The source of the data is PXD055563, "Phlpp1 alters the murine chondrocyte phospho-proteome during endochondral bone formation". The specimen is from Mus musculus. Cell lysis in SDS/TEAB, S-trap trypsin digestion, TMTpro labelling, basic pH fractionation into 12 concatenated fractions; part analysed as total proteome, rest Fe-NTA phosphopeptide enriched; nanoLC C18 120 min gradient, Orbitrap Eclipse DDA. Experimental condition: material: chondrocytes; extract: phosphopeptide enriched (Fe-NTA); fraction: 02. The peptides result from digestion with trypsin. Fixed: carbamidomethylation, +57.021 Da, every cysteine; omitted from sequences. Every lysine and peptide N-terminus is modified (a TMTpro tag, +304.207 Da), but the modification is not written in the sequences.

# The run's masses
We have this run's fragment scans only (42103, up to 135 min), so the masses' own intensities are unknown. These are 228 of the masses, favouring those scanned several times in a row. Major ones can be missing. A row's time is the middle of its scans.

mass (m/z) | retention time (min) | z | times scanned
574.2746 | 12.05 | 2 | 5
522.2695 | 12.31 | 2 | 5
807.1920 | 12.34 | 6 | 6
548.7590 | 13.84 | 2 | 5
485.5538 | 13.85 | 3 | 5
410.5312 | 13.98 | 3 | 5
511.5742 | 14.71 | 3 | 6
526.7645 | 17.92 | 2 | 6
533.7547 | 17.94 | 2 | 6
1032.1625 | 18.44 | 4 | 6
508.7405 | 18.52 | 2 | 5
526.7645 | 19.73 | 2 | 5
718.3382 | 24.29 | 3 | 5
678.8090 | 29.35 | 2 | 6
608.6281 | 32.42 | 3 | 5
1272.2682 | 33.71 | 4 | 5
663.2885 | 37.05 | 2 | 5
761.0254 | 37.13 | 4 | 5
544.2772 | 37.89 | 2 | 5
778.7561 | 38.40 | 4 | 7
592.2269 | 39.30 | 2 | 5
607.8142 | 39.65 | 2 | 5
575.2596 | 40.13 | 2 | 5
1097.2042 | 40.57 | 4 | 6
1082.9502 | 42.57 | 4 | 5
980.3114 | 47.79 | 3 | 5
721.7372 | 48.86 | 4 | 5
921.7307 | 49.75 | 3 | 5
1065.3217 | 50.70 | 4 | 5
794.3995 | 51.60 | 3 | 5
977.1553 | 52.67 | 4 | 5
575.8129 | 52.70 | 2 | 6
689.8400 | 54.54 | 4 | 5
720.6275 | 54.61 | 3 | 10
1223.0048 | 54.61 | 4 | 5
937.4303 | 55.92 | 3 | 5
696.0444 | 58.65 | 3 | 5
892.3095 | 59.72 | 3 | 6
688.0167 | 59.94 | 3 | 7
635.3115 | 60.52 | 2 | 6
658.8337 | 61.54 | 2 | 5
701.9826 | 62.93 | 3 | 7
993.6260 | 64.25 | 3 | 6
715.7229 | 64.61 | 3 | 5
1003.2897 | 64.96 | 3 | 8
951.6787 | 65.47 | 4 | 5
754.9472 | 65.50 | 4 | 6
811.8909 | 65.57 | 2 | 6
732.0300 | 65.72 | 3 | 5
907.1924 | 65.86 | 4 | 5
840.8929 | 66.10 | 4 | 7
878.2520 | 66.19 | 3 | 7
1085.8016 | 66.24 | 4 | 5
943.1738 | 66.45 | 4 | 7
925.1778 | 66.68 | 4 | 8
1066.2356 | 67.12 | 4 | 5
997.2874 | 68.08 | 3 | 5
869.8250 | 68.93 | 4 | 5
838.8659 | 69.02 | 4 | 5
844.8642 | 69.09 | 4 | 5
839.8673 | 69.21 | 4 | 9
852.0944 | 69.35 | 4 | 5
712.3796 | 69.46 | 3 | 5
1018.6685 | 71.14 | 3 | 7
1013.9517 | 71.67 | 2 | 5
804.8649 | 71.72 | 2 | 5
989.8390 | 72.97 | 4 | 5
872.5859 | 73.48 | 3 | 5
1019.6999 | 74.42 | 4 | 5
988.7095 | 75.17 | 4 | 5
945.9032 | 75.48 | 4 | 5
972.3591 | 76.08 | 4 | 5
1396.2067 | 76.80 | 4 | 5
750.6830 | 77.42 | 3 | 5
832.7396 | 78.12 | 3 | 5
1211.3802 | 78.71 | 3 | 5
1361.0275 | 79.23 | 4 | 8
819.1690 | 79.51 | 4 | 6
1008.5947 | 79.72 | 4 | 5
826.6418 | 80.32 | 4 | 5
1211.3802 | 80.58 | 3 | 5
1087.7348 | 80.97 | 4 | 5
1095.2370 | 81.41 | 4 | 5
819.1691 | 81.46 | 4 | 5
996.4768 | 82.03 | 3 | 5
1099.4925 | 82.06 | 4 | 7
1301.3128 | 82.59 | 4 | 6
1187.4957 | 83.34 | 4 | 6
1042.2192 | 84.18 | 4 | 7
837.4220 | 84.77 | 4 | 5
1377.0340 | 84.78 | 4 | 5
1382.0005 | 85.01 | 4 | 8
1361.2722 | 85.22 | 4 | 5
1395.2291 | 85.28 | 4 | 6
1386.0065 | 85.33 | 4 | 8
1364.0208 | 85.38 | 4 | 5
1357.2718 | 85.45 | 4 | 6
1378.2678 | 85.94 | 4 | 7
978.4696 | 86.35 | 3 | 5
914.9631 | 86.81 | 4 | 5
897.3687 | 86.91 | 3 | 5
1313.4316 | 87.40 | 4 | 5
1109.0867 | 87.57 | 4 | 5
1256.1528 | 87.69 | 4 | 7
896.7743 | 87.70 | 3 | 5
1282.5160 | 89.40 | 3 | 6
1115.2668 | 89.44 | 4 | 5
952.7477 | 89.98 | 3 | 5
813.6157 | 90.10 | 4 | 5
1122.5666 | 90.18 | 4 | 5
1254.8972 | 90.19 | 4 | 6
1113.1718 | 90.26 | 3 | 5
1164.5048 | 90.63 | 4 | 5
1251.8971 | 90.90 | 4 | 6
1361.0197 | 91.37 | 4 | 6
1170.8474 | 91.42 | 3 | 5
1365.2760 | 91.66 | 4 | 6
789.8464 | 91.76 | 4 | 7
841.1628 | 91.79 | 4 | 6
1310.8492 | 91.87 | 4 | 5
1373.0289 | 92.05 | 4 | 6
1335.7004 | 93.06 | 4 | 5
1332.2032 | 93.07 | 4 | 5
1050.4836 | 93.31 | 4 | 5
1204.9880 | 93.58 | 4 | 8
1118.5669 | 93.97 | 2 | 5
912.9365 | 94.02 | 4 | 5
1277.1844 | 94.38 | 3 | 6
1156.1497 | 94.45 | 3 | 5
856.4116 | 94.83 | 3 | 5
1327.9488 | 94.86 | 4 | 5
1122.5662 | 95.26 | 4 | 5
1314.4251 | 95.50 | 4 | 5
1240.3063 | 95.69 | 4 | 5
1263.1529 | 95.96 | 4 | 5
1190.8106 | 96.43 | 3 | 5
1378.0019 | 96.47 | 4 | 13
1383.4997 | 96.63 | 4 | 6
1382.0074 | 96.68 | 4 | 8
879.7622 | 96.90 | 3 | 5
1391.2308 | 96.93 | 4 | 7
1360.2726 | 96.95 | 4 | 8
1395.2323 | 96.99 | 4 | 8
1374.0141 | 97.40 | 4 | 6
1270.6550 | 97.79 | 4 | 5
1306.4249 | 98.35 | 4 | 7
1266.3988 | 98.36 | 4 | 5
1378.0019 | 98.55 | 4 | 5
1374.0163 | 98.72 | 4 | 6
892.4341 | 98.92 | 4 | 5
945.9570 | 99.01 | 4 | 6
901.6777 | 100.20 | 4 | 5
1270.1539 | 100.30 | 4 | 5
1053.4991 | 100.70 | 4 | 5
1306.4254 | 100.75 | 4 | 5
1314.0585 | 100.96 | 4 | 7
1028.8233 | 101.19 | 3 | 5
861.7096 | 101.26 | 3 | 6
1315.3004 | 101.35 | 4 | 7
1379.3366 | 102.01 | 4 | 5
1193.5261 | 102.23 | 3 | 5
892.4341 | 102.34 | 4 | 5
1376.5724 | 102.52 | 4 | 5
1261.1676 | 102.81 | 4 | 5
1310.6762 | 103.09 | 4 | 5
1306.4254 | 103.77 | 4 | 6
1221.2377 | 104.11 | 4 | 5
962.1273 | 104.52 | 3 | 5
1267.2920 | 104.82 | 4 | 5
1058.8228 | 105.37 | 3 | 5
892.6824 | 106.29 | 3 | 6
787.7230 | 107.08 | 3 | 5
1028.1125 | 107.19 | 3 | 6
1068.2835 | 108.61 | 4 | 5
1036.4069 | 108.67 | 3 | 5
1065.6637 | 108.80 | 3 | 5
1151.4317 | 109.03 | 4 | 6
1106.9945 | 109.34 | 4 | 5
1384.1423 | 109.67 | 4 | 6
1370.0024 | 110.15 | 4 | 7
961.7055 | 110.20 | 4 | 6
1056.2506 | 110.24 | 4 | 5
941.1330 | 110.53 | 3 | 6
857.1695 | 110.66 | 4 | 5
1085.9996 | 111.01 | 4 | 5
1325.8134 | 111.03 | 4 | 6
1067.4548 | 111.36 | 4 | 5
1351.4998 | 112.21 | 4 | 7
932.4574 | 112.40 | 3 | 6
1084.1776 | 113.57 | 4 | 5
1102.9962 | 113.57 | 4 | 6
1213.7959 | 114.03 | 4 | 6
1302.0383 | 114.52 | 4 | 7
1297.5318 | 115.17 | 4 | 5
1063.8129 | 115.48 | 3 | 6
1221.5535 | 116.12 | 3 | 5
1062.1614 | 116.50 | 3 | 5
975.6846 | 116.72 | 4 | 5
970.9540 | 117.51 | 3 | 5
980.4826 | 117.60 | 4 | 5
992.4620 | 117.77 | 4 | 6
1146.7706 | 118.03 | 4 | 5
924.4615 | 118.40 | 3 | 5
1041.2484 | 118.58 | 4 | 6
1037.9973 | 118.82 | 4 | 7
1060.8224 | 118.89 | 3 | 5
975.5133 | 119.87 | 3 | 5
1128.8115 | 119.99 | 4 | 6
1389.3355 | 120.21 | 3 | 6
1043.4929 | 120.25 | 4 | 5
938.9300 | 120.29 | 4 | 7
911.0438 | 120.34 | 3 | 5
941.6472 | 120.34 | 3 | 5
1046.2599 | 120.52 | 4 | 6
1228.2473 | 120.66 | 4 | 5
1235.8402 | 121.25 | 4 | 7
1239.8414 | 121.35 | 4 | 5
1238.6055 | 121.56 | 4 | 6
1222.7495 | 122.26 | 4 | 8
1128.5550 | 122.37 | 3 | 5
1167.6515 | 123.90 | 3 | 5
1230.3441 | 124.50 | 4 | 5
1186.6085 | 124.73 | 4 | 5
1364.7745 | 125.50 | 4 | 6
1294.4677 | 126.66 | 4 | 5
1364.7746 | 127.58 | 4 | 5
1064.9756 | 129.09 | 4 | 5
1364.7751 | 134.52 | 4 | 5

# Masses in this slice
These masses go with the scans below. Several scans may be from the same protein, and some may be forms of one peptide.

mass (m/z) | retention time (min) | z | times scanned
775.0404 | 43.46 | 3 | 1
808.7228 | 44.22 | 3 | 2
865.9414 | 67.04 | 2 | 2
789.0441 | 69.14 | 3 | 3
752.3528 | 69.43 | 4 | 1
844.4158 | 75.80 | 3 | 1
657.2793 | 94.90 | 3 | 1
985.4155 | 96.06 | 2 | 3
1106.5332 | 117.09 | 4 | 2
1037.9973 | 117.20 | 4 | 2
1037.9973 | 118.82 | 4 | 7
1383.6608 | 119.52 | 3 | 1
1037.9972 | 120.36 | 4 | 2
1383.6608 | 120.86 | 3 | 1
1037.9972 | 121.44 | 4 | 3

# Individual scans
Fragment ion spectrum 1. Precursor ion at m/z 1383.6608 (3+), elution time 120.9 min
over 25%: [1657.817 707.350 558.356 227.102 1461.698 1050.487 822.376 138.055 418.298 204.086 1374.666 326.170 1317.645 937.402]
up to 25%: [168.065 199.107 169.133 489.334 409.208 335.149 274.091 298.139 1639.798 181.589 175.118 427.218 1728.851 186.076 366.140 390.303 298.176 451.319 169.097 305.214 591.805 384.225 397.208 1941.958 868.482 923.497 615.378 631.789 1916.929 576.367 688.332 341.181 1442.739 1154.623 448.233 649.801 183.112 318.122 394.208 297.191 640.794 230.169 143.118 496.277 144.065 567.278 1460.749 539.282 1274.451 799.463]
Hits:
1) LAS[Phospho]PSGS[Phospho]TSSGLEVVAPEVTSAPVSGPGILDDSATICR (prob. 0.15)
2) LAS[Phospho]PSGSTS[Phospho]SGLEVVAPEVTSAPVSGPGILDDSATICR (prob. 0.10)
3) LAS[Phospho]PSGSTSS[Phospho]GLEVVAPEVTSAPVSGPGILDDSATICR (prob. 0.10)
4) LAS[Phospho]PSGST[Phospho]SSGLEVVAPEVTSAPVSGPGILDDSATICR (prob. 0.05)
Source protein: Transcription intermediary factor 1-beta (Trim28, Q62318), if the peptide is right
Peak identities (best match):
  169.097 internal-AP
  175.118 y(1)+
  199.107 internal-PE-CO
  227.102 internal-PE
  298.139 internal-APE
  305.214 cleaved tag
  318.122 y(2)-NH3+
  326.170 internal-PEV
  335.149 y(2)+
  341.181 internal-PVSG
  390.303 a(1)+
  397.208 internal-VAPE
  418.298 b(1)+
  427.218 internal-PEVT
  448.233 y(3)+
  489.334 b(2)+
  496.277 internal-PGILD
  558.356 b(3)-H3PO4+
  707.350 y(6)+
  799.463 b(6)-H3PO4+
  822.376 y(7)+
  937.402 y(8)+
  1050.487 y(9)+
  1317.645 y(12)+
  1374.666 y(13)+
  1461.698 y(14)+
  1639.798 b(14)-H3PO4+
  1657.817 y(16)+
  1728.851 y(17)+
  1916.929 y(19)+

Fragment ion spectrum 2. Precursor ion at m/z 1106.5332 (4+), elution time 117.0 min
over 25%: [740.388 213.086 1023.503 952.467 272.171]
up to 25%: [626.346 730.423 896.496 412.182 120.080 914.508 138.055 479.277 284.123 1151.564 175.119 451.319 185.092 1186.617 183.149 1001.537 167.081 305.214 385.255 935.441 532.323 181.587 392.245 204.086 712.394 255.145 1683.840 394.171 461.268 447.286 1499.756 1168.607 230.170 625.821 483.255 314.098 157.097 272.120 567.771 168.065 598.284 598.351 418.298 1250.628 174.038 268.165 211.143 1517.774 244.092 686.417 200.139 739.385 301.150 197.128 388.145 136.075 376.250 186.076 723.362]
Hits:
1) SSFNPDAQVFVPIGSQDSSLSSSPS[Phospho]PSFGQSPSPTFIPR (prob. 0.55)
2) SSFNPDAQVFVPIGSQDSSLSSS[Phospho]PSPSFGQSPSPTFIPR (prob. 0.10)
3) SSFNPDAQVFVPIGSQDSSLSSSPSPS[Phospho]FGQSPSPTFIPR (prob. 0.10)
Source protein: Protein Tob2 (Tob2, Q9JM55), if the peptide is right
Peak identities (best match):
  120.080 imm(F)
  157.097 internal-SP-CO
  167.081 internal-SP-H2O
  175.119 y(1)+
  183.149 internal-PI-CO
  185.092 internal-SP
  197.128 internal-VP
  211.143 internal-PI
  213.086 internal-PD
  244.092 internal-QD
  255.145 y(2)-NH3+
  268.165 internal-PIG
  272.171 y(2)+
  284.123 internal-PDA
  305.214 cleaved tag
  385.255 y(3)+
  388.145 internal-GSQD
  392.245 b(1)+
  412.182 internal-PDAQ
  461.268 b(2)-H2O+
  479.277 b(2)+
  483.255 internal-PIGSQ
  532.323 y(4)+
  598.284 internal-PIGSQD
  598.351 a(3)+
  626.346 b(3)+
  712.394 a(4)+
  723.362 b(4)-NH3+
  730.423 y(6)+
  740.388 b(4)+
  896.496 y(8)-H2O+
  914.508 y(8)+
  935.441 b(6)-NH3+
  952.467 b(6)+
  1001.537 y(9)+
  1023.503 b(7)+
  1151.564 b(8)+
  1168.607 y(11)-H2O+
  1186.617 y(11)+
  1250.628 b(9)+
  1499.756 y(14)-H2O+
  1517.774 y(14)+
  1683.840 y(16)-H3PO4+

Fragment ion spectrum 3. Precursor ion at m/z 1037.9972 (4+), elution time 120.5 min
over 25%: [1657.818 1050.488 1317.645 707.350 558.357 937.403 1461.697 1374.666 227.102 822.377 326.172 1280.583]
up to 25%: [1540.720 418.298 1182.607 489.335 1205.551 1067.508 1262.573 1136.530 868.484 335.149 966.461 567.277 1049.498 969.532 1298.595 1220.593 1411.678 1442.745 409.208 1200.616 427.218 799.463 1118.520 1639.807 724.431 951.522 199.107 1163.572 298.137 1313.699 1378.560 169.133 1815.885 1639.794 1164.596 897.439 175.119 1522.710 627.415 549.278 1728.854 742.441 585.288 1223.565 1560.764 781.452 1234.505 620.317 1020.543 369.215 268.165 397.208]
Hits:
1) LAS[Phospho]PSGS[Phospho]TSSGLEVVAPEVTSAPVSGPGILDDSATICR (prob. 0.90)
2) LAS[Phospho]PSGST[Phospho]SSGLEVVAPEVTSAPVSGPGILDDSATICR (prob. 0.05)
Source protein: Transcription intermediary factor 1-beta (Trim28, Q62318)
Peak identities (best match):
  175.119 y(1)+
  199.107 internal-PE-CO
  227.102 internal-PE
  268.165 internal-VAP
  298.137 internal-APE
  326.172 internal-PEV
  335.149 y(2)+
  397.208 internal-VAPE
  418.298 b(1)+
  427.218 internal-PEVT
  489.335 b(2)+
  549.278 y(4)+
  558.357 b(3)-H3PO4+
  585.288 internal-PEVTSA
  620.317 y(5)+
  707.350 y(6)+
  742.441 b(5)-H3PO4+
  799.463 b(6)-H3PO4+
  822.377 y(7)+
  897.439 b(6)+
  937.403 y(8)+
  966.461 b(7)-H3PO4+
  1050.488 y(9)+
  1067.508 b(8)-H3PO4+
  1163.572 y(10)+
  1220.593 y(11)+
  1234.505 b(9)-H2O+
  1298.595 b(11)-H3PO4+
  1317.645 y(12)+
  1374.666 y(13)+
  1378.560 b(11)-H2O+
  1411.678 b(12)-H3PO4+
  1461.697 y(14)+
  1540.720 b(13)-H3PO4+
  1560.764 y(15)+
  1639.794 b(14)-H3PO4+
  1639.807 y(16)-H2O+
  1657.818 y(16)+
  1728.854 y(17)+
  1815.885 y(18)+

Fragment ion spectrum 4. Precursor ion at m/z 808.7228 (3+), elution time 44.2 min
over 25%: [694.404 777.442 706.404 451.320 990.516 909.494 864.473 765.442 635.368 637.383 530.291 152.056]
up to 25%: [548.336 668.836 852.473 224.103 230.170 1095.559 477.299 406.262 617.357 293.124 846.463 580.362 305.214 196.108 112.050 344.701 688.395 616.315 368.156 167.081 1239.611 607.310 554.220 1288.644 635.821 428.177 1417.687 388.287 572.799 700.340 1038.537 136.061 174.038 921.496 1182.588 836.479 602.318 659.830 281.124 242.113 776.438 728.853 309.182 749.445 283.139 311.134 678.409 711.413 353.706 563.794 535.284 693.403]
Hits:
1) TAASAASGS[Phospho]PGSGEGSAGGEK (prob. 0.99)
Source protein: Transcription intermediary factor 1-beta (Trim28, Q62318)
Peak identities:
  224.103 internal-PGS-H2O
  242.113 internal-PGS
  305.214 cleaved tag
  406.262 b(1)+
  428.177 internal-PGSGE
  451.320 y(1)+
  477.299 b(2)+
  548.336 b(3)+
  580.362 y(2)+
  617.357 b(4)-H2O+
  635.368 b(4)+
  637.383 y(3)+
  659.830 y(12)-H2O++
  668.836 y(12)++
  678.409 a(5)+
  688.395 b(5)-H2O+
  694.404 y(4)+
  706.404 b(5)+
  749.445 a(6)+
  765.442 y(5)+
  777.442 b(6)+
  836.479 a(7)+
  846.463 b(7)-H2O+
  852.473 y(6)+
  864.473 b(7)+
  909.494 y(7)+
  921.496 b(8)+
  990.516 b(9)-H3PO4+
  1038.537 y(8)+
  1095.559 y(9)+
  1182.588 y(10)+
  1239.611 y(11)+
  1288.644 b(13)-H3PO4+
  1417.687 b(14)-H3PO4+

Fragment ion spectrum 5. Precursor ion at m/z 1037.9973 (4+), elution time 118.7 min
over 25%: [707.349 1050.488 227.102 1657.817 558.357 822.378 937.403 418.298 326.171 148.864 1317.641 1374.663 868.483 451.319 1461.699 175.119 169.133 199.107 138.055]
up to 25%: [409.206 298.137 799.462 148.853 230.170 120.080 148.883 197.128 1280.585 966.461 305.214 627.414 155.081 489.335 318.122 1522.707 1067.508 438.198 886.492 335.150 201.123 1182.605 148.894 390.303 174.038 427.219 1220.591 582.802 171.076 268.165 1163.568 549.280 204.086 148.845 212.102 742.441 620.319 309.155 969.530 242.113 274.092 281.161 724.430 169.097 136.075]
Hits:
1) LAS[Phospho]PSGSTSS[Phospho]GLEVVAPEVTSAPVSGPGILDDSATICR (prob. 0.25)
2) LAS[Phospho]PSGSTS[Phospho]SGLEVVAPEVTSAPVSGPGILDDSATICR (prob. 0.20)
3) LAS[Phospho]PSGST[Phospho]SSGLEVVAPEVTSAPVSGPGILDDSATICR (prob. 0.15)
4) LAS[Phospho]PSGS[Phospho]TSSGLEVVAPEVTSAPVSGPGILDDSATICR (prob. 0.15)
Source protein: Transcription intermediary factor 1-beta (Trim28, Q62318), if the peptide is right
Peak identities (best match):
  155.081 internal-GP
  169.097 internal-AP
  169.133 internal-PV-CO
  175.119 y(1)+
  197.128 internal-PV
  199.107 internal-PE-CO
  201.123 internal-VT
  212.102 internal-GPG
  227.102 internal-PE
  242.113 internal-PSG
  268.165 internal-VAP
  298.137 internal-APE
  305.214 cleaved tag
  318.122 y(2)-NH3+
  326.171 internal-PEV
  335.150 y(2)+
  390.303 a(1)+
  418.298 b(1)+
  427.219 internal-PEVT
  489.335 b(2)+
  549.280 y(4)+
  558.357 b(3)-H3PO4+
  620.319 y(5)+
  707.349 y(6)+
  742.441 b(5)-H3PO4+
  799.462 b(6)-H3PO4+
  822.378 y(7)+
  886.492 b(7)-H3PO4+
  937.403 y(8)+
  966.461 b(7)-H2O+
  1050.488 y(9)+
  1067.508 b(8)-H2O+
  1163.568 y(10)+
  1220.591 y(11)+
  1317.641 y(12)+
  1374.663 y(13)+
  1461.699 y(14)+
  1657.817 y(16)+

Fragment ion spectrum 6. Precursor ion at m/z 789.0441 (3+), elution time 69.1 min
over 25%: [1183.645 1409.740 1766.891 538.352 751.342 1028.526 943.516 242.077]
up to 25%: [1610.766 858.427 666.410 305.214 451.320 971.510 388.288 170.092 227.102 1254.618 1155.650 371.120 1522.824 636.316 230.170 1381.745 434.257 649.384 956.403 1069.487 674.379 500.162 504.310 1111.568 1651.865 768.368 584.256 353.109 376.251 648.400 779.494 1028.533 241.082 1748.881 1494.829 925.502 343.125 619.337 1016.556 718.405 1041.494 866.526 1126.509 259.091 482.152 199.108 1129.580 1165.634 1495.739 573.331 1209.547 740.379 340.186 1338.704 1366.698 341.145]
Hits:
1) AQS[Phospho]TDS[Phospho]LGTSSSLQSK (prob. 0.80)
2) AQST[Phospho]DS[Phospho]LGTSSSLQSK (prob. 0.15)
Source protein: Rab GTPase-binding effector protein 1 (Rabep1, O35551)
Peak identities (best match):
  305.214 cleaved tag
  376.251 b(1)+
  451.320 y(1)+
  504.310 b(2)+
  538.352 y(2)+
  573.331 b(3)-H3PO4+
  648.400 y(3)-H2O+
  649.384 y(3)-NH3+
  666.410 y(3)+
  674.379 b(4)-H3PO4+
  779.494 y(4)+
  866.526 y(5)+
  956.403 b(6)-H3PO4+
  1069.487 b(7)-H3PO4+
  1126.509 b(8)-H3PO4+

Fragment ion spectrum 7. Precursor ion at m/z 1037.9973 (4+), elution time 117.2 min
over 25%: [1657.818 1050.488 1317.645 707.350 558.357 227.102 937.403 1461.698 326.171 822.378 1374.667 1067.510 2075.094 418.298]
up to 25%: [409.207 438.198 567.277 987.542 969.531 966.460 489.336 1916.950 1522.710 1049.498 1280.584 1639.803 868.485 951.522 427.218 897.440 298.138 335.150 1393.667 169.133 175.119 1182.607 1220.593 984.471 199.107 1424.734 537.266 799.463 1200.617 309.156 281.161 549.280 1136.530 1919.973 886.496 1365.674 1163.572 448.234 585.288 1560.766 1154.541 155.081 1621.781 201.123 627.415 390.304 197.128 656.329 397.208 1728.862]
Same precursor as scan 3, but 3 min earlier. A modification may sit on another residue here, which would move the fragments between the two sites. The peaks in common include that scan's y(10)+, y(11)+, y(12)+, y(13)+, y(14)+, y(15)+, y(16)+ and y(17)+.
Hits:
1) LAS[Phospho]PSGSTS[Phospho]SGLEVVAPEVTSAPVSGPGILDDSATICR (prob. 0.50)
2) LAS[Phospho]PSGSTSS[Phospho]GLEVVAPEVTSAPVSGPGILDDSATICR (prob. 0.35)
3) LAS[Phospho]PSGST[Phospho]SSGLEVVAPEVTSAPVSGPGILDDSATICR (prob. 0.05)
Source protein: Transcription intermediary factor 1-beta (Trim28, Q62318)
Peak identities (best match):
  155.081 internal-GP
  169.133 internal-PV-CO
  175.119 y(1)+
  197.128 internal-PV
  199.107 internal-PE-CO
  201.123 internal-VT
  227.102 internal-PE
  298.138 internal-APE
  326.171 internal-PEV
  335.150 y(2)+
  390.304 a(1)+
  397.208 internal-VAPE
  418.298 b(1)+
  427.218 internal-PEVT
  448.234 y(3)+
  489.336 b(2)+
  549.280 y(4)+
  558.357 b(3)-H3PO4+
  585.288 internal-PEVTSA
  656.329 b(3)+
  707.350 y(6)+
  799.463 b(6)-H3PO4+
  822.378 y(7)+
  886.496 b(7)-H3PO4+
  897.440 b(6)+
  937.403 y(8)+
  966.460 b(7)-H2O+
  984.471 b(7)+
  987.542 b(8)-H3PO4+
  1050.488 y(9)+
  1067.510 b(8)-H2O+
  1154.541 b(9)-H3PO4+
  1163.572 y(10)+
  1220.593 y(11)+
  1317.645 y(12)+
  1374.667 y(13)+
  1461.698 y(14)+
  1560.766 y(15)+
  1657.818 y(16)+
  1728.862 y(17)+
  1916.950 y(19)+

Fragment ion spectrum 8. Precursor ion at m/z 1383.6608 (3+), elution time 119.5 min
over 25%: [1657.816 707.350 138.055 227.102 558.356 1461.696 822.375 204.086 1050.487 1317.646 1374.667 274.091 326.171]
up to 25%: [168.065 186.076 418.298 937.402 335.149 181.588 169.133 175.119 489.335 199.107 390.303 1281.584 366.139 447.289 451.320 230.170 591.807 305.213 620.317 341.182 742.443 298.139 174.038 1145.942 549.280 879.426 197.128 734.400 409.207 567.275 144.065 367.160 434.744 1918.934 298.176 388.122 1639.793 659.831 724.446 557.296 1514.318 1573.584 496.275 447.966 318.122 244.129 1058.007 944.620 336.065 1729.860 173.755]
Hits:
1) LAS[Phospho]PSGS[Phospho]TSSGLEVVAPEVTSAPVSGPGILDDSATICR (prob. 0.25)
2) LAS[Phospho]PSGSTSS[Phospho]GLEVVAPEVTSAPVSGPGILDDSATICR (prob. 0.20)
3) LAS[Phospho]PSGSTS[Phospho]SGLEVVAPEVTSAPVSGPGILDDSATICR (prob. 0.15)
4) LAS[Phospho]PSGST[Phospho]SSGLEVVAPEVTSAPVSGPGILDDSATICR (prob. 0.10)
Source protein: Transcription intermediary factor 1-beta (Trim28, Q62318), if the peptide is right
Peak identities (best match):
  169.133 internal-PV-CO
  175.119 y(1)+
  197.128 internal-PV
  199.107 internal-PE-CO
  227.102 internal-PE
  244.129 internal-VSG
  298.139 internal-APE
  305.213 cleaved tag
  318.122 y(2)-NH3+
  326.171 internal-PEV
  335.149 y(2)+
  341.182 internal-PVSG
  390.303 a(1)+
  418.298 b(1)+
  489.335 b(2)+
  496.275 internal-PGILD
  549.280 y(4)+
  558.356 b(3)-H3PO4+
  620.317 y(5)+
  707.350 y(6)+
  742.443 b(5)-H3PO4+
  822.375 y(7)+
  879.426 b(6)-H2O+
  937.402 y(8)+
  1050.487 y(9)+
  1317.646 y(12)+
  1374.667 y(13)+
  1461.696 y(14)+
  1639.793 b(14)-H3PO4+
  1657.816 y(16)+

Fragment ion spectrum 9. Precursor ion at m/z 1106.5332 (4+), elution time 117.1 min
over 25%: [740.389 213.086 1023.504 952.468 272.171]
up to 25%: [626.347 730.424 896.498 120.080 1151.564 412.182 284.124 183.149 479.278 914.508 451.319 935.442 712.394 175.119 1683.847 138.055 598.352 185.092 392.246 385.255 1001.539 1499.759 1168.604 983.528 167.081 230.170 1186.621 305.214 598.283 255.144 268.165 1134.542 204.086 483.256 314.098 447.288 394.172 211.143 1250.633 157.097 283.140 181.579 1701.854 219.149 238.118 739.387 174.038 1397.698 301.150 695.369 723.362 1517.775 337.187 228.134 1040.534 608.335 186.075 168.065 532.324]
Hits:
1) SSFNPDAQVFVPIGSQDSSLSSSPS[Phospho]PSFGQSPSPTFIPR (prob. 0.30)
2) SSFNPDAQVFVPIGSQDSSLSSS[Phospho]PSPSFGQSPSPTFIPR (prob. 0.25)
3) SSFNPDAQVFVPIGSQDS[Phospho]SLSSSPSPSFGQSPSPTFIPR (prob. 0.10)
4) SSFNPDAQVFVPIGSQDSS[Phospho]LSSSPSPSFGQSPSPTFIPR (prob. 0.10)
Source protein: Protein Tob2 (Tob2, Q9JM55), if the peptide is right
Peak identities (best match):
  120.080 imm(F)
  157.097 internal-SP-CO
  167.081 internal-SP-H2O
  175.119 y(1)+
  183.149 internal-PI-CO
  185.092 internal-SP
  211.143 internal-PI
  213.086 internal-PD
  228.134 internal-QV
  255.144 y(2)-NH3+
  268.165 internal-PIG
  272.171 y(2)+
  284.124 internal-PDA
  305.214 cleaved tag
  385.255 y(3)+
  392.246 b(1)+
  412.182 internal-PDAQ
  479.278 b(2)+
  483.256 internal-PIGSQ
  532.324 y(4)+
  598.283 internal-PIGSQD
  598.352 a(3)+
  608.335 b(3)-H2O+
  626.347 b(3)+
  712.394 a(4)+
  723.362 b(4)-NH3+
  730.424 y(6)+
  740.389 b(4)+
  896.498 y(8)-H2O+
  914.508 y(8)+
  935.442 b(6)-NH3+
  952.468 b(6)+
  983.528 y(9)-H2O+
  1001.539 y(9)+
  1023.504 b(7)+
  1134.542 b(8)-NH3+
  1151.564 b(8)+
  1168.604 y(11)-H2O+
  1186.621 y(11)+
  1250.633 b(9)+
  1397.698 b(10)+
  1499.759 y(14)-H2O+
  1517.775 y(14)+
  1683.847 y(16)-H3PO4+

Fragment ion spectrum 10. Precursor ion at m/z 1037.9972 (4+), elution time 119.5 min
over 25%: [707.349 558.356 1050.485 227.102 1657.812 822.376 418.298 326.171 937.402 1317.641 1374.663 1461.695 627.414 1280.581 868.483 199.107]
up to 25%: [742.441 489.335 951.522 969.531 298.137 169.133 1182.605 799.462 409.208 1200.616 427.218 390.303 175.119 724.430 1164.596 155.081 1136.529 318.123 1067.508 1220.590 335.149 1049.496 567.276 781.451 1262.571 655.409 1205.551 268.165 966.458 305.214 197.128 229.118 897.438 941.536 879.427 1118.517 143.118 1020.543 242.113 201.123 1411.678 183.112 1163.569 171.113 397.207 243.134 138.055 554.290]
Same precursor as scan 3. The peaks in common include that scan's y(8)+, y(9)+, y(10)+, y(11)+, y(12)+, y(13)+, y(14)+ and y(16)+.
Hits:
1) LAS[Phospho]PSGS[Phospho]TSSGLEVVAPEVTSAPVSGPGILDDSATICR (prob. 0.70)
2) LAS[Phospho]PSGSTSS[Phospho]GLEVVAPEVTSAPVSGPGILDDSATICR (prob. 0.10)
3) LAS[Phospho]PSGST[Phospho]SSGLEVVAPEVTSAPVSGPGILDDSATICR (prob. 0.10)
4) LAS[Phospho]PSGSTS[Phospho]SGLEVVAPEVTSAPVSGPGILDDSATICR (prob. 0.05)
Source protein: Transcription intermediary factor 1-beta (Trim28, Q62318)
Peak identities (best match):
  143.118 internal-GL-CO
  155.081 internal-GP
  169.133 internal-PV-CO
  171.113 internal-GL
  175.119 y(1)+
  183.112 internal-VT-H2O
  197.128 internal-PV
  199.107 internal-PE-CO
  201.123 internal-VT
  227.102 internal-PE
  229.118 internal-EV
  242.113 internal-PSG
  243.134 internal-LE
  268.165 internal-VAP
  298.137 internal-APE
  305.214 cleaved tag
  318.123 y(2)-NH3+
  326.171 internal-PEV
  335.149 y(2)+
  390.303 a(1)+
  397.207 internal-VAPE
  418.298 b(1)+
  427.218 internal-PEVT
  489.335 b(2)+
  558.356 b(3)-H3PO4+
  655.409 b(4)-H3PO4+
  707.349 y(6)+
  742.441 b(5)-H3PO4+
  799.462 b(6)-H3PO4+
  822.376 y(7)+
  879.427 b(6)-H2O+
  897.438 b(6)+
  937.402 y(8)+
  966.458 b(7)-H3PO4+
  1050.485 y(9)+
  1067.508 b(8)-H3PO4+
  1163.569 y(10)+
  1220.590 y(11)+
  1317.641 y(12)+
  1374.663 y(13)+
  1411.678 b(12)-H3PO4+
  1461.695 y(14)+
  1657.812 y(16)+

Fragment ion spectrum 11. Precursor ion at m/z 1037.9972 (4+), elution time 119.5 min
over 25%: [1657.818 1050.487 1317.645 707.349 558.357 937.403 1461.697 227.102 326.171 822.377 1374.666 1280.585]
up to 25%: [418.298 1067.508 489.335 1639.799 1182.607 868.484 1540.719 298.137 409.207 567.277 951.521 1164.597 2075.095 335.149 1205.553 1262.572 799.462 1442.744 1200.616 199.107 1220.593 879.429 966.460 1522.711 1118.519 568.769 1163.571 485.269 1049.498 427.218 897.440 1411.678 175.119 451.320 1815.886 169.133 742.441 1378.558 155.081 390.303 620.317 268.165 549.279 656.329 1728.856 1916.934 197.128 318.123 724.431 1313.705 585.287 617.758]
The same precursor as scan 3. The peaks in common include that scan's y(10)+, y(11)+, y(12)+, y(13)+, y(14)+, y(16)+, y(17)+ and y(18)+.
Hits:
1) LAS[Phospho]PSGS[Phospho]TSSGLEVVAPEVTSAPVSGPGILDDSATICR (prob. 0.80)
2) LAS[Phospho]PSGST[Phospho]SSGLEVVAPEVTSAPVSGPGILDDSATICR (prob. 0.10)
3) LAS[Phospho]PSGSTS[Phospho]SGLEVVAPEVTSAPVSGPGILDDSATICR (prob. 0.05)
Source protein: Transcription intermediary factor 1-beta (Trim28, Q62318)
Peak identities (best match):
  155.081 internal-GP
  169.133 internal-PV-CO
  175.119 y(1)+
  197.128 internal-PV
  199.107 internal-PE-CO
  227.102 internal-PE
  268.165 internal-VAP
  298.137 internal-APE
  318.123 y(2)-NH3+
  326.171 internal-PEV
  335.149 y(2)+
  390.303 a(1)+
  418.298 b(1)+
  427.218 internal-PEVT
  489.335 b(2)+
  549.279 y(4)+
  558.357 b(3)-H3PO4+
  585.287 internal-PEVTSA
  620.317 y(5)+
  656.329 b(3)+
  707.349 y(6)+
  742.441 b(5)-H3PO4+
  799.462 b(6)-H3PO4+
  822.377 y(7)+
  879.429 b(6)-H2O+
  897.440 b(6)+
  937.403 y(8)+
  966.460 b(7)-H3PO4+
  1050.487 y(9)+
  1067.508 b(8)-H3PO4+
  1163.571 y(10)+
  1220.593 y(11)+
  1317.645 y(12)+
  1374.666 y(13)+
  1378.558 b(11)-H2O+
  1411.678 b(12)-H3PO4+
  1461.697 y(14)+
  1540.719 b(13)-H3PO4+
  1639.799 b(14)-H3PO4+
  1657.818 y(16)+
  1728.856 y(17)+
  1815.886 y(18)+
  1916.934 y(19)+

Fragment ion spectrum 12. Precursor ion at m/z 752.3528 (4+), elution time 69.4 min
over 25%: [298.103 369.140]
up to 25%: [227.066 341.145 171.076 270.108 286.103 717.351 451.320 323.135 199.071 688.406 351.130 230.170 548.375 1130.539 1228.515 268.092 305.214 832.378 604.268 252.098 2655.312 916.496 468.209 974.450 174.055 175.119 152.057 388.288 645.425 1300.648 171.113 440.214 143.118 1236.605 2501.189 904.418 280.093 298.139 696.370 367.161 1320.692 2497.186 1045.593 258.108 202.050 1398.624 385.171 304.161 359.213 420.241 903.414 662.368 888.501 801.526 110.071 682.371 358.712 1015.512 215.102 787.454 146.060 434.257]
Hits:
1) RWS[Phospho]AEVTSNTYS[Phospho]DEDRPPK (prob. 0.25)
2) RWS[Phospho]AEVTS[Phospho]NTYSDEDRPPK (prob. 0.20)
3) RWS[Phospho]AEVTSNT[Phospho]YSDEDRPPK (prob. 0.15)
4) RWS[Phospho]AEVT[Phospho]SNTYSDEDRPPK (prob. 0.15)
Source protein: ERBB receptor feedback inhibitor 1 (Errfi1, Q99JZ7), if the peptide is right
Peak identities (best match):
  305.214 cleaved tag
  358.712 b(3)-H3PO4++
  451.320 y(1)+
  548.375 y(2)+
  645.425 y(3)+
  787.454 b(4)-H3PO4+
  801.526 y(4)+
  916.496 b(5)-H3PO4+
  1045.593 y(6)+
  1398.624 b(9)-NH3+

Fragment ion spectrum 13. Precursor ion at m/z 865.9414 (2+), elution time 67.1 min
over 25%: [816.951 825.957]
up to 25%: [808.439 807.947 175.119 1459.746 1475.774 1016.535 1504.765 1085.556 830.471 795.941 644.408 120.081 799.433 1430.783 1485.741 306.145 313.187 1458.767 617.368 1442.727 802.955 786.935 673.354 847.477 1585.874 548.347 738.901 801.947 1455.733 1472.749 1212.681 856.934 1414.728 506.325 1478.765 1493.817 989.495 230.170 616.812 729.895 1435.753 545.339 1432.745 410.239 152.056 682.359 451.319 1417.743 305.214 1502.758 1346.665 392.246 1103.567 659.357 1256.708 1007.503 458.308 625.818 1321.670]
Hits:
1) SRS[Phospho]GEGEVSGLLR (prob. 0.98)
Source protein: Transcription intermediary factor 1-beta (Trim28, Q62318)
Peak identities:
  175.119 y(1)+
  305.214 cleaved tag
  392.246 b(1)+
  458.308 y(4)+
  545.339 y(5)+
  548.347 b(2)+
  616.812 b(10)-H3PO4++
  617.368 b(3)-H3PO4+
  644.408 y(6)+
  673.354 b(11)-H3PO4++
  729.895 b(12)-H3PO4++
  816.951 parent-H3PO4++
  830.471 y(8)+
  856.934 parent-H2O++
  989.495 b(7)-H3PO4+
  1016.535 y(10)+
  1085.556 y(11)-H3PO4+

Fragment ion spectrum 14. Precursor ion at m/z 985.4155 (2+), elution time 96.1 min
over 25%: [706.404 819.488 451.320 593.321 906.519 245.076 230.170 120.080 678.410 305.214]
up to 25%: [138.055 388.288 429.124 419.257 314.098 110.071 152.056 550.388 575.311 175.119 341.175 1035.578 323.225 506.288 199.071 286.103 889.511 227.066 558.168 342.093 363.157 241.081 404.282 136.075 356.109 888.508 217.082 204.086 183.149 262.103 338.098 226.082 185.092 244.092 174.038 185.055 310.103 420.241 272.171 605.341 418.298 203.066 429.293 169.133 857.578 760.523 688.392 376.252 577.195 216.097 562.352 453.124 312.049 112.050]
Hits:
1) NSSLLSFDS[Phospho]EDENE (prob. 0.95)
Source protein: Uncharacterized protein KIAA1143 homolog (Q8K039)
Peak identities:
  120.080 imm(F)
  244.092 y(2)-H2O+
  245.076 y(2)-NH3+
  262.103 y(2)+
  305.214 cleaved tag
  419.257 b(1)+
  506.288 b(2)+
  575.311 b(3)-H2O+
  593.321 b(3)+
  678.410 a(4)+
  688.392 b(4)-H2O+
  706.404 b(4)+
  819.488 b(5)+
  888.508 b(6)-H2O+
  906.519 b(6)+
  1035.578 b(7)-H2O+

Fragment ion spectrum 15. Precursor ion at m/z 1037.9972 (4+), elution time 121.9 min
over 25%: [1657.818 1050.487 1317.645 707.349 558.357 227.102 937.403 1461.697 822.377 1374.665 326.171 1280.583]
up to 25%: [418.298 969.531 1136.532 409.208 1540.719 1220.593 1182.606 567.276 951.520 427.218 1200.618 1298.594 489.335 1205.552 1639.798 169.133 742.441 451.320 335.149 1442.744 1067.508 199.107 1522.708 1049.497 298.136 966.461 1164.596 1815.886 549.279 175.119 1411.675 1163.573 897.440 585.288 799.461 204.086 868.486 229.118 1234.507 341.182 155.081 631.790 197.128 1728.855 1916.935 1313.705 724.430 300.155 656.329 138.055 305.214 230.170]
The same precursor as scan 3. The peaks in common include that scan's y(10)+, y(11)+, y(12)+, y(13)+, y(14)+, y(16)+, y(17)+ and y(18)+.
Hits:
1) LAS[Phospho]PSGS[Phospho]TSSGLEVVAPEVTSAPVSGPGILDDSATICR (prob. 0.85)
2) LAS[Phospho]PSGST[Phospho]SSGLEVVAPEVTSAPVSGPGILDDSATICR (prob. 0.05)
Source protein: Transcription intermediary factor 1-beta (Trim28, Q62318)
Peak identities (best match):
  155.081 internal-GP
  169.133 internal-PV-CO
  175.119 y(1)+
  197.128 internal-PV
  199.107 internal-PE-CO
  227.102 internal-PE
  229.118 internal-EV
  300.155 internal-GLE
  305.214 cleaved tag
  326.171 internal-PEV
  335.149 y(2)+
  341.182 internal-PVSG
  418.298 b(1)+
  427.218 internal-PEVT
  489.335 b(2)+
  549.279 y(4)+
  558.357 b(3)-H3PO4+
  585.288 internal-PEVTSA
  656.329 b(3)+
  707.349 y(6)+
  742.441 b(5)-H3PO4+
  799.461 b(6)-H3PO4+
  822.377 y(7)+
  897.440 b(6)+
  937.403 y(8)+
  966.461 b(7)-H3PO4+
  1050.487 y(9)+
  1067.508 b(8)-H3PO4+
  1163.573 y(10)+
  1220.593 y(11)+
  1234.507 b(9)-H2O+
  1298.594 b(11)-H3PO4+
  1317.645 y(12)+
  1374.665 y(13)+
  1411.675 b(12)-H3PO4+
  1461.697 y(14)+
  1540.719 b(13)-H3PO4+
  1639.798 b(14)-H3PO4+
  1657.818 y(16)+
  1728.855 y(17)+
  1815.886 y(18)+
  1916.935 y(19)+

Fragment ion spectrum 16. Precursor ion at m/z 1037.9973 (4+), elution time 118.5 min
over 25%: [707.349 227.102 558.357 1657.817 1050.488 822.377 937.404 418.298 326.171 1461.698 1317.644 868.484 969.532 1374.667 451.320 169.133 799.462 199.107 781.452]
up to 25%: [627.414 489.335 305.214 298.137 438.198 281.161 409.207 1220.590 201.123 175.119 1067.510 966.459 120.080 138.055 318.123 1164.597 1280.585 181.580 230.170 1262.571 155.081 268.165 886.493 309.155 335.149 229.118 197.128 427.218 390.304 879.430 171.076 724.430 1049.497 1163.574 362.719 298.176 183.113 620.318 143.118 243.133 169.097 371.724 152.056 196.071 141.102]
Hits:
1) LAS[Phospho]PSGSTSS[Phospho]GLEVVAPEVTSAPVSGPGILDDSATICR (prob. 0.25)
2) LAS[Phospho]PSGSTS[Phospho]SGLEVVAPEVTSAPVSGPGILDDSATICR (prob. 0.20)
3) LAS[Phospho]PSGST[Phospho]SSGLEVVAPEVTSAPVSGPGILDDSATICR (prob. 0.15)
4) LAS[Phospho]PSGSTSSGLEVVAPEVTS[Phospho]APVSGPGILDDSATICR (prob. 0.10)
Source protein: Transcription intermediary factor 1-beta (Trim28, Q62318), if the peptide is right
Peak identities (best match):
  141.102 internal-AP-CO
  155.081 internal-GP
  169.097 internal-AP
  169.133 internal-PV-CO
  175.119 y(1)+
  183.113 internal-VT-H2O
  197.128 internal-PV
  199.107 internal-PE-CO
  201.123 internal-VT
  227.102 internal-PE
  229.118 internal-EV
  243.133 internal-LE
  268.165 internal-VAP
  298.137 internal-APE
  305.214 cleaved tag
  318.123 y(2)-NH3+
  326.171 internal-PEV
  335.149 y(2)+
  390.304 a(1)+
  418.298 b(1)+
  427.218 internal-PEVT
  489.335 b(2)+
  558.357 b(3)-H3PO4+
  620.318 y(5)+
  707.349 y(6)+
  799.462 b(6)-H3PO4+
  822.377 y(7)+
  879.430 b(6)-H2O+
  886.493 b(7)-H3PO4+
  937.404 y(8)+
  966.459 b(7)-H2O+
  1050.488 y(9)+
  1067.510 b(8)-H2O+
  1163.574 y(10)+
  1220.590 y(11)+
  1317.644 y(12)+
  1374.667 y(13)+
  1461.698 y(14)+
  1657.817 y(16)+

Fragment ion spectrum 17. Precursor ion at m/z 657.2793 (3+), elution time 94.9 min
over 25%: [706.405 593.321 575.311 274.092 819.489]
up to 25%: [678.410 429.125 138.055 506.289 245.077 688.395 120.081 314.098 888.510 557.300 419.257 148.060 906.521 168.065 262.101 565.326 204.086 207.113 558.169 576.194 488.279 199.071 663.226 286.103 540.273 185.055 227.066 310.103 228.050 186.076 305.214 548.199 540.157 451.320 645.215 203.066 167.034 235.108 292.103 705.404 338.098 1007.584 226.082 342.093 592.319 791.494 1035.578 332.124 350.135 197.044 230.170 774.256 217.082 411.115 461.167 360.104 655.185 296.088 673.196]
Same neutral mass as scan 14, in a different charge state. Shared peaks include that scan's b(1)+, b(2)+, b(3)+, b(4)+, b(5)+, b(6)+ and y(2)+.
Hits:
1) NSSLLSFDS[Phospho]EDENE (prob. 0.90)
2) NSSLLS[Phospho]FDSEDENE (prob. 0.10)
Source protein: Uncharacterized protein KIAA1143 homolog (Q8K039)
Peak identities (best match):
  120.081 imm(F)
  148.060 y(1)+
  207.113 internal-SF-CO
  235.108 internal-SF
  245.077 y(2)-NH3+
  262.101 y(2)+
  305.214 cleaved tag
  332.124 internal-SFD-H2O
  350.135 internal-SFD
  419.257 b(1)+
  488.279 b(2)-H2O+
  506.289 b(2)+
  565.326 a(3)+
  575.311 b(3)-H2O+
  593.321 b(3)+
  678.410 a(4)+
  688.395 b(4)-H2O+
  706.405 b(4)+
  791.494 a(5)+
  819.489 b(5)+
  888.510 b(6)-H2O+
  906.521 b(6)+
  1035.578 b(7)-H2O+

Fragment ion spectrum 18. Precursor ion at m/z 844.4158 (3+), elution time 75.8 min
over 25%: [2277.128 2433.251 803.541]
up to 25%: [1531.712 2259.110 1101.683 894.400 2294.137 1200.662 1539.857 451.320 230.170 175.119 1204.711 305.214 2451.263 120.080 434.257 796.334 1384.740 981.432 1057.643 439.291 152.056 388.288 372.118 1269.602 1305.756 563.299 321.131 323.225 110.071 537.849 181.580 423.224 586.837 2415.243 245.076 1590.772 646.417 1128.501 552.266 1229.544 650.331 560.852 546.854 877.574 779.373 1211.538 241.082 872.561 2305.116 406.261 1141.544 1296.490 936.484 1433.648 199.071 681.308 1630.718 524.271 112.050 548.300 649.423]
Hits:
1) EESEDSFTFGQS[Phospho]PVKR (prob. 0.99)
Source protein: S1 RNA-binding domain-containing protein 1 (Srbd1, Q497V5)
Peak identities:
  120.080 imm(F)
  175.119 y(1)+
  305.214 cleaved tag
  406.261 a(1)+
  434.257 b(1)+
  563.299 b(2)+
  650.331 b(3)+
  779.373 b(4)+
  803.541 y(4)+
  872.561 y(5)-H3PO4+
  894.400 b(5)+
  981.432 b(6)+
  1057.643 y(7)-H3PO4+
  1128.501 b(7)+
  1204.711 y(8)-H3PO4+
  1211.538 b(8)-H2O+
  1229.544 b(8)+
  1305.756 y(9)-H3PO4+
  1433.648 b(10)+
  1539.857 y(11)-H3PO4+
  1630.718 b(12)-H3PO4+

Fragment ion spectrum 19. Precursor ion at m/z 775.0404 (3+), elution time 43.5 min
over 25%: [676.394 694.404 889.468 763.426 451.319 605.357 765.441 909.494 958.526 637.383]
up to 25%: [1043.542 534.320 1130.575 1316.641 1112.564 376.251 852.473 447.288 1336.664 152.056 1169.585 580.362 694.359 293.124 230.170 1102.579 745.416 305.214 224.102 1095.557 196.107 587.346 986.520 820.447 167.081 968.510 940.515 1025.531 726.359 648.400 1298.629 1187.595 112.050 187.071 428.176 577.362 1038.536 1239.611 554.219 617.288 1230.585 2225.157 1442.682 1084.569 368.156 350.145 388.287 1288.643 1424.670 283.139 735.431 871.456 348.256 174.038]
Relative to scan 4, the neutral mass is about 101.05 Da lighter. Shared peaks include that scan's y(3)+, y(4)+, y(5)+, y(6)+, y(7)+, y(8)+, y(9)+ and y(11)+. Moved by the same mass: scan 4's b(2)+ to 376.251 (b(1)+ here), b(3)+ to 447.288 (b(2)+ here), b(4)+ to 534.320 (b(3)+ here), b(5)+ to 605.357 (b(4)+ here), b(6)+ to 676.394 (b(5)+ here).
Hits:
1) AASAASGS[Phospho]PGSGEGSAGGEK (prob. 0.99)
Source protein: Transcription intermediary factor 1-beta (Trim28, Q62318)
Peak identities:
  187.071 internal-GE
  305.214 cleaved tag
  348.256 a(1)+
  376.251 b(1)+
  428.176 internal-PGSGE
  447.288 b(2)+
  451.319 y(1)+
  534.320 b(3)+
  577.362 a(4)+
  580.362 y(2)+
  587.346 b(4)-H2O+
  605.357 b(4)+
  637.383 y(3)+
  648.400 a(5)+
  676.394 b(5)+
  694.404 y(4)+
  735.431 a(6)+
  745.416 b(6)-H2O+
  763.426 b(6)+
  765.441 y(5)+
  820.447 b(7)+
  852.473 y(6)+
  889.468 b(8)-H3PO4+
  909.494 y(7)+
  986.520 b(9)-H3PO4+
  1038.536 y(8)+
  1043.542 b(10)-H3PO4+
  1095.557 y(9)+
  1130.575 b(11)-H3PO4+
  1187.595 b(12)-H3PO4+
  1239.611 y(11)+
  1316.641 b(13)-H3PO4+
  1336.664 y(12)+

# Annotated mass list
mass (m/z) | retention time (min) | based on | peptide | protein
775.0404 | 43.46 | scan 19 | AASAASGS[Phospho]PGSGEGSAGGEK | Trim28
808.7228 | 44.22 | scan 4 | TAASAASGS[Phospho]PGSGEGSAGGEK | Trim28
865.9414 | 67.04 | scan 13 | SRS[Phospho]GEGEVSGLLR | Trim28
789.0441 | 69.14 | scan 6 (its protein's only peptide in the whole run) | AQS[Phospho]TDS[Phospho]LGTSSSLQSK (site uncertain) | Rabep1 (rests on one peptide)
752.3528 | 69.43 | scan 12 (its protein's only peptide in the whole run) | RWS[Phospho]AEVTSNTYS[Phospho]DEDRPPK (only a guess) | Errfi1, if the peptide is right (rests on one peptide)
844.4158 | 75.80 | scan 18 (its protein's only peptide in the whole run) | EESEDSFTFGQS[Phospho]PVKR | Srbd1 (rests on one peptide)
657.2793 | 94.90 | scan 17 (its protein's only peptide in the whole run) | NSSLLSFDS[Phospho]EDENE (site uncertain) | Uncharacterized protein KIAA1143 homolog (Q8K039) (rests on one peptide)
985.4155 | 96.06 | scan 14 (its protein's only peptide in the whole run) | NSSLLSFDS[Phospho]EDENE | Uncharacterized protein KIAA1143 homolog (Q8K039) (rests on one peptide)
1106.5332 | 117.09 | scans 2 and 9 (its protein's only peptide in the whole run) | SSFNPDAQVFVPIGSQDSSLSSSPS[Phospho]PSFGQSPSPTFIPR (uncertain) | Tob2, if the peptide is right (rests on one peptide)
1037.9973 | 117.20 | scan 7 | LAS[Phospho]PSGSTS[Phospho]SGLEVVAPEVTSAPVSGPGILDDSATICR (site uncertain) | Trim28
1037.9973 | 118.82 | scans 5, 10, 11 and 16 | LAS[Phospho]PSGS[Phospho]TSSGLEVVAPEVTSAPVSGPGILDDSATICR (site uncertain) | Trim28
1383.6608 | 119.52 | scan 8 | LAS[Phospho]PSGS[Phospho]TSSGLEVVAPEVTSAPVSGPGILDDSATICR (only a guess) | Trim28, if the peptide is right
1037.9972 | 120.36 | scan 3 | LAS[Phospho]PSGS[Phospho]TSSGLEVVAPEVTSAPVSGPGILDDSATICR (site uncertain) | Trim28
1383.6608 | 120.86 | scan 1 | LAS[Phospho]PSGS[Phospho]TSSGLEVVAPEVTSAPVSGPGILDDSATICR (only a guess) | Trim28, if the peptide is right
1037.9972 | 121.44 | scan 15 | LAS[Phospho]PSGS[Phospho]TSSGLEVVAPEVTSAPVSGPGILDDSATICR (site uncertain) | Trim28

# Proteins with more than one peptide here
- Scans 3, 4, 7, 10, 11, 13, 15 and 19: 4 peptides of Transcription intermediary factor 1-beta (Trim28, Q62318). These scans cover residues 15-35, 471-483 and 592-629 of its 834 residues. Scans 1, 5, 8 and 16 may belong here too.